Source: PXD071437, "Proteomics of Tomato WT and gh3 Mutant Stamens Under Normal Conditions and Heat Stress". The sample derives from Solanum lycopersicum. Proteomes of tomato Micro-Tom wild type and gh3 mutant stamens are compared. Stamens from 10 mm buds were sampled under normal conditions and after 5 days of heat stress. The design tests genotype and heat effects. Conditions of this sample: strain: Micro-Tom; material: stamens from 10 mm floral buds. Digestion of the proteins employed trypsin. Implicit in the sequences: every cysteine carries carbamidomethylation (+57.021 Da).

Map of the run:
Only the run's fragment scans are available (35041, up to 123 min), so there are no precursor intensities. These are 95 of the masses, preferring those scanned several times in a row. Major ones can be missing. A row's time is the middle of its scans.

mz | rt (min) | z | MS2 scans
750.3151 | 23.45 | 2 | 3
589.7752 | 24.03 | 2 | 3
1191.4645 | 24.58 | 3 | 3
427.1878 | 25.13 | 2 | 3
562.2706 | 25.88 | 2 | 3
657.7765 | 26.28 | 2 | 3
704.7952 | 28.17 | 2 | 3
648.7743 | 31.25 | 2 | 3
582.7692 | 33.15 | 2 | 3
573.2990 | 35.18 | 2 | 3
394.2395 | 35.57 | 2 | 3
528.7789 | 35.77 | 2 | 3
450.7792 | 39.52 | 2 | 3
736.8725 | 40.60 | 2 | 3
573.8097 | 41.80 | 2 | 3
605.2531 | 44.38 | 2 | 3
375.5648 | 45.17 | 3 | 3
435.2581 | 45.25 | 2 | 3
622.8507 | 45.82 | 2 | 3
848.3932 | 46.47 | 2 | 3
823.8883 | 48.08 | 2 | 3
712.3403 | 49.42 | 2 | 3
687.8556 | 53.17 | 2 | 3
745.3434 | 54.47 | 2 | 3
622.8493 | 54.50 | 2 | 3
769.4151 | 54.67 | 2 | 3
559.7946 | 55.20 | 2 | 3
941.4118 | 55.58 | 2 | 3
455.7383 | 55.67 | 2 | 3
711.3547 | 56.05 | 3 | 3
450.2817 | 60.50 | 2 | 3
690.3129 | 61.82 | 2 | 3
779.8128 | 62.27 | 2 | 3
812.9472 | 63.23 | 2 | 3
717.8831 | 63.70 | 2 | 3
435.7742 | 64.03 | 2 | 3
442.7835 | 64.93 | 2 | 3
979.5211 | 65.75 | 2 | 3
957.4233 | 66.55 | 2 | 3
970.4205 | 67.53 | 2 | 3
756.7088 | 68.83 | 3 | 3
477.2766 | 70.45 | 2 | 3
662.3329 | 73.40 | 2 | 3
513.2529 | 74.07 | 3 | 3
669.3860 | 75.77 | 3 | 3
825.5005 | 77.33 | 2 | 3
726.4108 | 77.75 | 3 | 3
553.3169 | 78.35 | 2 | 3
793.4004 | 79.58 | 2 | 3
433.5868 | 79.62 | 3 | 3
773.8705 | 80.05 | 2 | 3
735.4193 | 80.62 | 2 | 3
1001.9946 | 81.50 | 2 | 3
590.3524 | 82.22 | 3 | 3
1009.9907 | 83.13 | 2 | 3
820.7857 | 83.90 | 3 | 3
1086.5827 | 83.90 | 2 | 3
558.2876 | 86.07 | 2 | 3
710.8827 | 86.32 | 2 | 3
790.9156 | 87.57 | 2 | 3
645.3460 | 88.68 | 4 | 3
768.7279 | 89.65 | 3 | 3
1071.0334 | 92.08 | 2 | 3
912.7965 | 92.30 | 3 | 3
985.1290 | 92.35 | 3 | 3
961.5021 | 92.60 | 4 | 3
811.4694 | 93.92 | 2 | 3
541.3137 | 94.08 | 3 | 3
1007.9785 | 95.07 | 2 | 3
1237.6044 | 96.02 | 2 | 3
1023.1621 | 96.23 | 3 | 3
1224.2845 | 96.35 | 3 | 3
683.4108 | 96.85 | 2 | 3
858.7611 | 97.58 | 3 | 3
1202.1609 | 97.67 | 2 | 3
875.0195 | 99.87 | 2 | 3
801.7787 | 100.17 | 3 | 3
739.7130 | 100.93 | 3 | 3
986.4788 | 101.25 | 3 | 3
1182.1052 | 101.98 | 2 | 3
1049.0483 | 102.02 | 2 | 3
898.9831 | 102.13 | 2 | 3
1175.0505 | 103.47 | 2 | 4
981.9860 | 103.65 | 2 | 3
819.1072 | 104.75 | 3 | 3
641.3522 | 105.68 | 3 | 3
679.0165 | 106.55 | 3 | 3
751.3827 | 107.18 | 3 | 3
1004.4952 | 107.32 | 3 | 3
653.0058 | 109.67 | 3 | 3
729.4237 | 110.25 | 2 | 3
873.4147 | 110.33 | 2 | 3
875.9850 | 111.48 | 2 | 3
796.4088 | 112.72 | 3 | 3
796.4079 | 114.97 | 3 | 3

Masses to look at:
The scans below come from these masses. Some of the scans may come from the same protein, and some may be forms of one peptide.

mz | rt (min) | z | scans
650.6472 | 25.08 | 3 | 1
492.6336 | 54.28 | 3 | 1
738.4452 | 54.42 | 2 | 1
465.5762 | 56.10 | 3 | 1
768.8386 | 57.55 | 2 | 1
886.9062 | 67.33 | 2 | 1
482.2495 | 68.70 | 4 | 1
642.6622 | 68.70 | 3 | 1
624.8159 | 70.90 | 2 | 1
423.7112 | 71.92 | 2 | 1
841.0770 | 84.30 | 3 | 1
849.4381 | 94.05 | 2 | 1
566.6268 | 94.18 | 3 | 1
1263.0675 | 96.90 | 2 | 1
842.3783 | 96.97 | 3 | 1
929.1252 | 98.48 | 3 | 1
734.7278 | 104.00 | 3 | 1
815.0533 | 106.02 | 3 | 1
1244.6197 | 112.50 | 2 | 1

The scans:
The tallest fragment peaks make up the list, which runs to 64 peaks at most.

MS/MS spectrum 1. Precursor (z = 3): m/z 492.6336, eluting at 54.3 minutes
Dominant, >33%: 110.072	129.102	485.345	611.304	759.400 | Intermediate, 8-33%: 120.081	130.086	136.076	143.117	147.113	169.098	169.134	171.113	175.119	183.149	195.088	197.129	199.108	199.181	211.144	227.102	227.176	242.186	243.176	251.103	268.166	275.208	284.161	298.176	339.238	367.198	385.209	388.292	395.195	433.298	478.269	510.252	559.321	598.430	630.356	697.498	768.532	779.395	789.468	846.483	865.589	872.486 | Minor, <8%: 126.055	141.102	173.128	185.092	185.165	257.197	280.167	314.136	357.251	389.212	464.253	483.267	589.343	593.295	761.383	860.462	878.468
Top hit: TPVSPEPAVIPLKK (very strong, 99%)
Source protein: Alpha-1,4 glucan phosphorylase (PHO1a, A0A3Q7G8G0)
Fragment ions: 147.113 -> y1, 275.208 -> y2, 388.292 -> y3, 485.345 -> y4, 243.176 -> y4^2, 598.430 -> y5, 697.498 -> y6, 768.532 -> y7, 865.589 -> y8, 433.298 -> y8^2, 199.108 -> b2, 298.176 -> b3, 385.209 -> b4, 611.304 -> b6, 779.395 -> b8, 878.468 -> b9, 129.102 -> y1-18, 130.086 -> y1-17, 257.197 -> y2-18, 280.167 -> b3-18, 367.198 -> b4-18, 464.253 -> b5-18, 593.295 -> b6-18, 761.383 -> b8-18, 171.113 -> a2, 141.102 -> int PA-28, 169.098 -> int PA, 169.134 -> int PV-28, 183.149 -> int IP-28, 185.092 -> int SP, 197.129 -> int PV, 211.144 -> int IP, 227.102 -> int PE, 242.186 -> int LK, 268.166 -> int PAV, 284.161 -> int PVS, 314.136 -> int SPE, 339.238 -> int PLK, 395.195 -> int PEPA, 510.252 -> int PVSPE

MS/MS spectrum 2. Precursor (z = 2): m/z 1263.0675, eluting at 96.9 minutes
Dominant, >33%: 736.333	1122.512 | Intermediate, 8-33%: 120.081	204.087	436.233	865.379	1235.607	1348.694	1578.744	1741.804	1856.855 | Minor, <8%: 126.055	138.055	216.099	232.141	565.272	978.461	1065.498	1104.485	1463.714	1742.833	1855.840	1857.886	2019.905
Top hit: SGAFGSYNYDDLIGSLEGNEGFGR (very strong, 99%)
Source protein: Alpha-1,4 glucan phosphorylase (PHO1a, A0A3Q7G8G0)
Fragment ions: 232.141 -> y2, 436.233 -> y4, 565.272 -> y5, 736.333 -> y7, 865.379 -> y8, 978.461 -> y9, 1065.498 -> y10, 1122.512 -> y11, 1235.607 -> y12, 1348.694 -> y13, 1463.714 -> y14, 1578.744 -> y15, 1741.804 -> y16, 1855.840 -> y17, 216.099 -> b3, 1104.485 -> y11-18, 120.081 -> imm. F, 1856.855 -> y17 13C

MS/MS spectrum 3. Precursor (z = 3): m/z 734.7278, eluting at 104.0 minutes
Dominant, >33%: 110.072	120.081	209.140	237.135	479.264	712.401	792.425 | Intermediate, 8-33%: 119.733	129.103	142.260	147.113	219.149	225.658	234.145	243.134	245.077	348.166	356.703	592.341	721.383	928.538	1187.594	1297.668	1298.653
Top hit: HVEIIEAIDEELVHEIVSK (very strong, 99%)
Source protein: Alpha-1,4 glucan phosphorylase (PHO1a, A0A3Q7G8G0)
Fragment ions: 147.113 -> y1, 234.145 -> y2, 712.401 -> y6, 356.703 -> y6^2, 1297.668 -> y11, 237.135 -> b2, 479.264 -> b4, 592.341 -> b5, 721.383 -> b6, 792.425 -> b7, 129.103 -> y1-18, 348.166 -> b3-18, 209.140 -> a2, 243.134 -> int EI, 245.077 -> int DE, 110.072 -> imm. H

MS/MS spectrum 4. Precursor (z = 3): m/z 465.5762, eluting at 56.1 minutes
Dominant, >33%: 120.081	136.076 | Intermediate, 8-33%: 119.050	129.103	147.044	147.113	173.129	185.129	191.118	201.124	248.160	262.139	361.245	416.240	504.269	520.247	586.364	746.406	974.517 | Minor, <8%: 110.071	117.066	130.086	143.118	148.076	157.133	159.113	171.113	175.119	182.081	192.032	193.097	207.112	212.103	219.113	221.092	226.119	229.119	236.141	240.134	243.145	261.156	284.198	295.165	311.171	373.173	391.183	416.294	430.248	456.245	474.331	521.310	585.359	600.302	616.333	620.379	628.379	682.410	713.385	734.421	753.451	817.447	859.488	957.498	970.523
Top hit: YGSLDLNKLEDK (very strong, 99%)
Source protein: Alpha-1,4 glucan phosphorylase (PHO1a, A0A3Q7G8G0)
Fragment ions: 147.113 -> y1, 262.139 -> y2, 391.183 -> y3, 504.269 -> y4, 746.406 -> y6, 859.488 -> y7, 430.248 -> y7^2, 974.517 -> y8, 616.333 -> y11^2, 221.092 -> b2, 129.103 -> y1-18, 130.086 -> y1-17, 373.173 -> y3-18, 957.498 -> y8-17, 193.097 -> a2, 456.245 -> int LDLN, 136.076 -> imm. Y

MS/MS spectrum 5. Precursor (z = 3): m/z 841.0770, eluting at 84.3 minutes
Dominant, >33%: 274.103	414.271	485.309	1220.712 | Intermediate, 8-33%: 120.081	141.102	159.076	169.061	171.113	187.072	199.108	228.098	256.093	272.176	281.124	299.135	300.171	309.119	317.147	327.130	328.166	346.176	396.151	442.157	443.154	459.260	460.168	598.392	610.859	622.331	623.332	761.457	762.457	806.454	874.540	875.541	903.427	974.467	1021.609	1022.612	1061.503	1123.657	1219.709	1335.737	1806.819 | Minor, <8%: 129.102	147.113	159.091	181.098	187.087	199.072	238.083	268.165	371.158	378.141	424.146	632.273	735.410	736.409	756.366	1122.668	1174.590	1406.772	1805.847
Top hit: LWSTQVPSADFNLSAFNAGEHTK via the M+1 peak (strong, 90%)
Source protein: Alpha-1,4 glucan phosphorylase (PHO1a, A0A3Q7G8G0)
Fragment ions: 147.113 -> y1, 756.366 -> y7, 903.427 -> y8, 974.467 -> y9, 1061.503 -> y10, 1174.590 -> y11, 1805.847 -> y17, 300.171 -> b2, 129.102 -> y1-18, 272.176 -> a2, 120.081 -> imm. F, 159.091 -> imm. W

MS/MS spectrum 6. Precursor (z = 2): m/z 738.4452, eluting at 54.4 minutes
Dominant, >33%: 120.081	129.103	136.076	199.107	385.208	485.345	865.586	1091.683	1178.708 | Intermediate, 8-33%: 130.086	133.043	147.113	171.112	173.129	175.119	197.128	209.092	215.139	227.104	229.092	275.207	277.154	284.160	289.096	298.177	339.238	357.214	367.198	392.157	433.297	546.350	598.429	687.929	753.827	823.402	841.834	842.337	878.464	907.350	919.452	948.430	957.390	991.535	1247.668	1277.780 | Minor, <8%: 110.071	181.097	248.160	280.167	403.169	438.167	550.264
Same neutral mass as scan 1, in a different charge state and at about the same time. The peaks in common include that scan's b4, b9, y1, y2, y4, y5, y8 and y8^2.
Top hit: TPVSPEPAVIPLKK (very strong, 99%)
Source protein: Alpha-1,4 glucan phosphorylase (PHO1a, A0A3Q7G8G0)
Fragment ions: 147.113 -> y1, 275.207 -> y2, 485.345 -> y4, 598.429 -> y5, 865.586 -> y8, 433.297 -> y8^2, 1091.683 -> y10, 546.350 -> y10^2, 1178.708 -> y11, 1277.780 -> y12, 687.929 -> y13^2, 199.107 -> b2, 298.177 -> b3, 385.208 -> b4, 878.464 -> b9, 991.535 -> b10, 129.103 -> y1-18, 130.086 -> y1-17, 181.097 -> b2-18, 280.167 -> b3-18, 367.198 -> b4-18, 171.112 -> a2, 357.214 -> a4, 197.128 -> int PV, 209.092 -> int PE-18, 227.104 -> int PE, 284.160 -> int PVS, 339.238 -> int PLK

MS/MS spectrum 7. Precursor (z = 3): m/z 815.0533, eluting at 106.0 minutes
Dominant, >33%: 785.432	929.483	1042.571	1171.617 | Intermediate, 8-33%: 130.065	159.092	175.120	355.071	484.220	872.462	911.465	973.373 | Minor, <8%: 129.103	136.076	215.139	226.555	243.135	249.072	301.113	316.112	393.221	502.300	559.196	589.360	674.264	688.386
Top hit: DGQEEVAEDWLEIGSPWEVVR (very strong, 99%)
Source protein: Alpha-1,4 glucan phosphorylase (PHO1a, A0A3Q7G8G0)
Fragment ions: 175.120 -> y1, 502.300 -> y4, 688.386 -> y5, 785.432 -> y6, 393.221 -> y6^2, 872.462 -> y7, 929.483 -> y8, 1042.571 -> y9, 1171.617 -> y10, 301.113 -> b3, 559.196 -> b5, 973.373 -> b9, 243.135 -> y4-17^2, 911.465 -> y8-18, 316.112 -> int AED, 159.092 -> imm. W

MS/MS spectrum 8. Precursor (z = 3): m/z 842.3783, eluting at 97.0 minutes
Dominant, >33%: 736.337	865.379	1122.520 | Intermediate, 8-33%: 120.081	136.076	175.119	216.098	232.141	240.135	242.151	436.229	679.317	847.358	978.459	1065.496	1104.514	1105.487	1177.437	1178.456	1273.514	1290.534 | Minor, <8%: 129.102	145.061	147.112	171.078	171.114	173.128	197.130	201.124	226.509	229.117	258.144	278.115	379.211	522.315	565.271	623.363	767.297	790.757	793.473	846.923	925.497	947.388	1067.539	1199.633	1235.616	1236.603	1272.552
Same neutral mass as scan 2, at another charge and at about the same time. The peaks in common include scan 2's y4, y5, y7, y8, y9, y10, y11 and y12.
Top hit: SGAFGSYNYDDLIGSLEGNEGFGR (very strong, 99%)
Source protein: Alpha-1,4 glucan phosphorylase (PHO1a, A0A3Q7G8G0)
Fragment ions: 175.119 -> y1, 232.141 -> y2, 379.211 -> y3, 436.229 -> y4, 565.271 -> y5, 679.317 -> y6, 736.337 -> y7, 865.379 -> y8, 978.459 -> y9, 1065.496 -> y10, 1122.520 -> y11, 1235.616 -> y12, 145.061 -> b2, 216.098 -> b3, 947.388 -> b9, 1177.437 -> b11, 1290.534 -> b12, 847.358 -> y8-18, 1104.514 -> y11-18, 1105.487 -> y11-17, 767.297 -> b8-17, 1273.514 -> b12-17, 171.114 -> int IG, 173.128 -> int SL-28, 201.124 -> int SL, 229.117 -> int DL, 240.135 -> int IGS-18, 258.144 -> int IGS, 278.115 -> int YN, 120.081 -> imm. F, 136.076 -> imm. Y
Probable co-eluting peptide: GALIANPNCSTIICLMAVTPLHR/3 at m/z 841.44, with 242.151 -> b3, 522.315 -> y4, 623.363 -> y5, 793.473 -> y7

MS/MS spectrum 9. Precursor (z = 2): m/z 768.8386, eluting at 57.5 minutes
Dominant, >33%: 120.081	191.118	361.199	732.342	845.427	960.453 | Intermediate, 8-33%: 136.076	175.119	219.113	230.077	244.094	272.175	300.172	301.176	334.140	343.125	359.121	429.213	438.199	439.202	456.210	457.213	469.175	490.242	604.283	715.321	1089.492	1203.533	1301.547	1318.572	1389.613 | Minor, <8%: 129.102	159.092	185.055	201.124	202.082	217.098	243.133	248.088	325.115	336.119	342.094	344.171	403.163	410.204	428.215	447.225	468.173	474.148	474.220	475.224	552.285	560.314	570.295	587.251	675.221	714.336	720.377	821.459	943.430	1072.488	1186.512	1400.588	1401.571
Top hit: FADNEDLQNEWR (very strong, 99%)
Source protein: Alpha-1,4 glucan phosphorylase (PHO1a, A0A3Q7G8G0)
Fragment ions: 175.119 -> y1, 361.199 -> y2, 490.242 -> y3, 604.283 -> y4, 732.342 -> y5, 845.427 -> y6, 960.453 -> y7, 1089.492 -> y8, 1203.533 -> y9, 1318.572 -> y10, 1389.613 -> y11, 219.113 -> b2, 334.140 -> b3, 344.171 -> y2-17, 714.336 -> y5-18, 715.321 -> y5-17, 943.430 -> y7-17, 1186.512 -> y9-17, 1301.547 -> y10-17, 675.221 -> b6-17, 191.118 -> a2, 202.082 -> int DN-28, 230.077 -> int DN, 244.094 -> int NE, 359.121 -> int DNE, 474.148 -> int DNED, 120.081 -> imm. F, 159.092 -> imm. W

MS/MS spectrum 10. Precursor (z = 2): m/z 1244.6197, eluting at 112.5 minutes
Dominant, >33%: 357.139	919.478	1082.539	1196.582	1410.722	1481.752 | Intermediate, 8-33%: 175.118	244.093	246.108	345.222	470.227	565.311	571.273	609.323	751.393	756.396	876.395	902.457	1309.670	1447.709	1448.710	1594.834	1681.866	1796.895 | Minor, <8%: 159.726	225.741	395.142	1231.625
Top hit: LASCFLDSLATLNYPAWGYGLR (very strong, 99%)
Source protein: Alpha-1,4 glucan phosphorylase (PHO1a, A0A3Q7G8G0)
Fragment ions: 175.118 -> y1, 345.222 -> y3, 565.311 -> y5, 751.393 -> y6, 919.478 -> y8, 1082.539 -> y9, 1196.582 -> y10, 1309.670 -> y11, 1410.722 -> y12, 1481.752 -> y13, 1594.834 -> y14, 1681.866 -> y15, 1796.895 -> y16, 902.457 -> y8-17, 876.395 -> b8-18

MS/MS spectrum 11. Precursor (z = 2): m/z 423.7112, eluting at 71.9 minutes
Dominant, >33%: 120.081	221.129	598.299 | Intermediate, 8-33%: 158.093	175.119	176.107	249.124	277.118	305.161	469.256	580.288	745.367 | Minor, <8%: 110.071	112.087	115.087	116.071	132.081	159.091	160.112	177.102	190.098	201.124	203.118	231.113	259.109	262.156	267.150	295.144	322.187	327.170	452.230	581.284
Top hit: not identified

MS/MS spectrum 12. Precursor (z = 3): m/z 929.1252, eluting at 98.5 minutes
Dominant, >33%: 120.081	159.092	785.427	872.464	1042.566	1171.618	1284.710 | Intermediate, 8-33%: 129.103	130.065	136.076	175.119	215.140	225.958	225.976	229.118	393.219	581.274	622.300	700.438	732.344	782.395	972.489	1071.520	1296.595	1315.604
Compared with scan 7, this peptide measures about 342.22 Da heavier. The peaks in common include scan 7's y1, y6, y6^2, y7, y9 and y10. Shifted by that mass: that scan's b9 to 1315.604 (b12 here).
Top hit: ITKDGQEEVAEDWLEIGSPWEVVR (strong, 90%)
Source protein: Alpha-1,4 glucan phosphorylase (PHO1a, A0A3Q7G8G0)
Fragment ions: 175.119 -> y1, 785.427 -> y6, 393.219 -> y6^2, 872.464 -> y7, 1042.566 -> y9, 1171.618 -> y10, 1284.710 -> y11, 215.140 -> b2, 1071.520 -> b10, 1315.604 -> b12, 229.118 -> int EV, 159.092 -> imm. W

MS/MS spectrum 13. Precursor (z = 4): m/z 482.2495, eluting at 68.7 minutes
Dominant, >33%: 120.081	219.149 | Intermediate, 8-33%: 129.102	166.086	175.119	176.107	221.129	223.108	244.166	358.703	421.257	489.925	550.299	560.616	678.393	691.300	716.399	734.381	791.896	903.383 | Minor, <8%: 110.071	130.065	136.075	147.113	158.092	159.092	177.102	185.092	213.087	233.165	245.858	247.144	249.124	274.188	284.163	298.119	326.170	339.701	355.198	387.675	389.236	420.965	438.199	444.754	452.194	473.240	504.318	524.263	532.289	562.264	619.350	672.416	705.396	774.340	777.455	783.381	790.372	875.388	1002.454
Top hit: FVPDERFEEVKEFVR (very strong, 99%)
Source protein: Alpha-1,4 glucan phosphorylase (PHO1a, A0A3Q7G8G0)
Fragment ions: 175.119 -> y1, 274.188 -> y2, 421.257 -> y3, 550.299 -> y4, 678.393 -> y5, 339.701 -> y5^2, 777.455 -> y6, 389.236 -> y6^2, 734.381 -> y11^2, 489.925 -> y11^3, 791.896 -> y12^2, 560.616 -> y13^3, 247.144 -> b2, 158.092 -> y1-17, 532.289 -> y4-18, 444.754 -> y7-18^2, 783.381 -> y12-17^2, 1002.454 -> b8-18, 219.149 -> a2, 185.092 -> int PD-28, 213.087 -> int PD, 562.264 -> int ERFE, 774.340 -> int PDERFE, 120.081 -> imm. F

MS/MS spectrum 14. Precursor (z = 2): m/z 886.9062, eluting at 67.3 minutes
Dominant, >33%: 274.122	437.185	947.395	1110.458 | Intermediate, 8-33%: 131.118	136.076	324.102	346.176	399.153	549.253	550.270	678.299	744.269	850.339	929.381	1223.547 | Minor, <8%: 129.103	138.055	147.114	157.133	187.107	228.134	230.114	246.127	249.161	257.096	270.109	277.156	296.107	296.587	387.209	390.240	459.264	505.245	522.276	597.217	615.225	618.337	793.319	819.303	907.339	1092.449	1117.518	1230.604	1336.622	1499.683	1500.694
Top hit: ICYILYPGDESEEGK (very strong, 99%)
Source protein: Alpha-1,4 glucan phosphorylase (PHO1a, A0A3Q7G8G0)
Fragment ions: 147.114 -> y1, 549.253 -> y5, 678.299 -> y6, 793.319 -> y7, 850.339 -> y8, 947.395 -> y9, 1110.458 -> y10, 1223.547 -> y11, 1336.622 -> y12, 1499.683 -> y13, 274.122 -> b2, 437.185 -> b3, 550.270 -> b4, 129.103 -> y1-18, 187.107 -> y2-17, 929.381 -> y9-18, 1092.449 -> y10-18, 246.127 -> a2, 522.276 -> a4, 249.161 -> int YI-28, 270.109 -> int PGD, 277.156 -> int YI, 296.107 -> int CY-28, 324.102 -> int CY, 390.240 -> int YIL, 399.153 -> int PGDE, 615.225 -> int PGDESE, 136.076 -> imm. Y

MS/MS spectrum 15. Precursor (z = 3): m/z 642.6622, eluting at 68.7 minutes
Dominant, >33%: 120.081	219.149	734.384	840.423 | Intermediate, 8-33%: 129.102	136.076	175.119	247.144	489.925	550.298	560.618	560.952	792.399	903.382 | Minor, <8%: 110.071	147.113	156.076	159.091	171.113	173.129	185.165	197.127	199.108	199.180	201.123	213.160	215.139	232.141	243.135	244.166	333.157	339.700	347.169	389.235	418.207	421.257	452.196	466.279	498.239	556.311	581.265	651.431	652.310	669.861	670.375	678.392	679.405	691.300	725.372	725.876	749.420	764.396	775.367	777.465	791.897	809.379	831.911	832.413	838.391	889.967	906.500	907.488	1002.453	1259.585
The same neutral mass as scan 13, at another charge and at about the same time. Shared peaks include scan 13's y4, y5, y5^2, y6, y6^2, y11^2, y12^2 and y13^3.
Top hit: FVPDERFEEVKEFVR (very strong, 99%)
Source protein: Alpha-1,4 glucan phosphorylase (PHO1a, A0A3Q7G8G0)
Fragment ions: 175.119 -> y1, 421.257 -> y3, 550.298 -> y4, 678.392 -> y5, 339.700 -> y5^2, 777.465 -> y6, 389.235 -> y6^2, 906.500 -> y7, 669.861 -> y10^2, 734.384 -> y11^2, 791.897 -> y12^2, 840.423 -> y13^2, 560.618 -> y13^3, 247.144 -> b2, 725.372 -> y11-18^2, 725.876 -> y11-17^2, 831.911 -> y13-17^2, 219.149 -> a2, 197.127 -> int VP, 120.081 -> imm. F, 560.952 -> y13^3 13C, 792.399 -> y12^2 13C, 832.413 -> y13-17^2 13C

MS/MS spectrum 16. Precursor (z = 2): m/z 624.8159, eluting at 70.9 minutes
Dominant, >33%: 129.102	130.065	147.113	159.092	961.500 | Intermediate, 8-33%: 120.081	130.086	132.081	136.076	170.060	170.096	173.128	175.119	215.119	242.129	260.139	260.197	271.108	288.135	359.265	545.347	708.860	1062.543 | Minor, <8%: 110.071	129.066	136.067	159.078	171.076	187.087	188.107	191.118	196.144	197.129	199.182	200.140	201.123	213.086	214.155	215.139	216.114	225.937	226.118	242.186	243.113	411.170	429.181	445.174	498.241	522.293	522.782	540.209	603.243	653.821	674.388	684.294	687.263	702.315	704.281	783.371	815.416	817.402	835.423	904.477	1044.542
Top hit: WTGTEEWVLK (very strong, 99%)
Source protein: Alpha-1,4 glucan phosphorylase (PHO1a, A0A3Q7G8G0)
Fragment ions: 147.113 -> y1, 260.197 -> y2, 359.265 -> y3, 545.347 -> y4, 674.388 -> y5, 904.477 -> y7, 961.500 -> y8, 1062.543 -> y9, 288.135 -> b2, 704.281 -> b6, 129.102 -> y1-18, 130.086 -> y1-17, 242.186 -> y2-18, 1044.542 -> y9-18, 260.139 -> a2, 445.174 -> int EEW, 159.092 -> imm. W

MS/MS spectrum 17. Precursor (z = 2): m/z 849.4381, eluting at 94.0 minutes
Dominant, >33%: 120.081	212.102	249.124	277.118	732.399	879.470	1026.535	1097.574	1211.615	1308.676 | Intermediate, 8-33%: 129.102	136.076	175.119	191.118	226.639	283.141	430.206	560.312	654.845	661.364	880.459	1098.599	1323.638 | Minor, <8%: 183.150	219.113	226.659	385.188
Top hit: FELPNAFFATAQSVR (very strong, 99%)
Source protein: Alpha-1,4 glucan phosphorylase (PHO1a, A0A3Q7G8G0)
Fragment ions: 175.119 -> y1, 560.312 -> y5, 661.364 -> y6, 732.399 -> y7, 879.470 -> y8, 1026.535 -> y9, 1097.574 -> y10, 1211.615 -> y11, 1308.676 -> y12, 654.845 -> y12^2, 277.118 -> b2, 249.124 -> a2, 191.118 -> int AF-28, 212.102 -> int PN, 219.113 -> int AF, 283.141 -> int PNA, 430.206 -> int PNAF, 120.081 -> imm. F

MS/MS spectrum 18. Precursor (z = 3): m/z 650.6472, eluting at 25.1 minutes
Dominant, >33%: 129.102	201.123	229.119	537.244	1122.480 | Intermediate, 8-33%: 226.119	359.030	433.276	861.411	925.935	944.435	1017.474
Top hit: VEASDKVVTNDEDDTGKK (weak, 60%)
Source protein: Alpha-1,4 glucan phosphorylase (PHO1a, A0A3Q7G8G0), if the peptide is right
Fragment ions: 433.276 -> y4, 1122.480 -> y10, 861.411 -> y16^2, 925.935 -> y17^2, 229.119 -> b2, 129.102 -> y1-18, 201.123 -> a2

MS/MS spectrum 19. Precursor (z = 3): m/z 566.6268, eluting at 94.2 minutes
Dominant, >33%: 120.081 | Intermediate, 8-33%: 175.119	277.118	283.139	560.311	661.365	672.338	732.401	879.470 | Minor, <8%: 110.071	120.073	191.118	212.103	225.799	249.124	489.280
The same neutral mass as scan 17, in a different charge state and at about the same time. The peaks in common include that scan's b2, y1, y5, y6, y7 and y8.
Top hit: FELPNAFFATAQSVR (very strong, 99%)
Source protein: Alpha-1,4 glucan phosphorylase (PHO1a, A0A3Q7G8G0)
Fragment ions: 175.119 -> y1, 489.280 -> y4, 560.311 -> y5, 661.365 -> y6, 732.401 -> y7, 879.470 -> y8, 277.118 -> b2, 672.338 -> b6, 249.124 -> a2, 212.103 -> int PN, 283.139 -> int PNA, 120.081 -> imm. F

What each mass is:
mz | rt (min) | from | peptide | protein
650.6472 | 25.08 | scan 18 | VEASDKVVTNDEDDTGKK (uncertain) | PHO1a, if the peptide is right
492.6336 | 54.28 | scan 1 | TPVSPEPAVIPLKK | PHO1a
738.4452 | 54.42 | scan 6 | TPVSPEPAVIPLKK | PHO1a
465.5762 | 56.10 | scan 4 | YGSLDLNKLEDK | PHO1a
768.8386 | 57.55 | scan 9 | FADNEDLQNEWR | PHO1a
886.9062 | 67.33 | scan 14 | ICYILYPGDESEEGK | PHO1a
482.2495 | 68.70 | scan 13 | FVPDERFEEVKEFVR | PHO1a
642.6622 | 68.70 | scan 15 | FVPDERFEEVKEFVR | PHO1a
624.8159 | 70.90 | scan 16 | WTGTEEWVLK | PHO1a
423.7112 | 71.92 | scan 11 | not assigned | -
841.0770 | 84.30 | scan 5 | LWSTQVPSADFNLSAFNAGEHTK via the M+1 peak | PHO1a
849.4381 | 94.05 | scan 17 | FELPNAFFATAQSVR | PHO1a
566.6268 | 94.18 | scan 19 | FELPNAFFATAQSVR | PHO1a
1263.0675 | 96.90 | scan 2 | SGAFGSYNYDDLIGSLEGNEGFGR | PHO1a
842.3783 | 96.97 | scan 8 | SGAFGSYNYDDLIGSLEGNEGFGR | PHO1a
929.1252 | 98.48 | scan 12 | ITKDGQEEVAEDWLEIGSPWEVVR | PHO1a
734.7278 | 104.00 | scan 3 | HVEIIEAIDEELVHEIVSK | PHO1a
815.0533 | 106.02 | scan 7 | DGQEEVAEDWLEIGSPWEVVR | PHO1a
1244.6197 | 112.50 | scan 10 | LASCFLDSLATLNYPAWGYGLR | PHO1a

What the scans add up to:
- Scans 1, 2, 3, 4, 5, 6, 7, 8, 9, 10, 12, 13, 14, 15, 16, 17 and 19: 13 peptides of Alpha-1,4 glucan phosphorylase (PHO1a, A0A3Q7G8G0). These scans cover residues 98-112, 191-212, 222-245, 296-318, 329-343, 448-478, 552-565, 633-642, 652-663 and 862-900 of its 966 residues. Scan 18 may belong here too.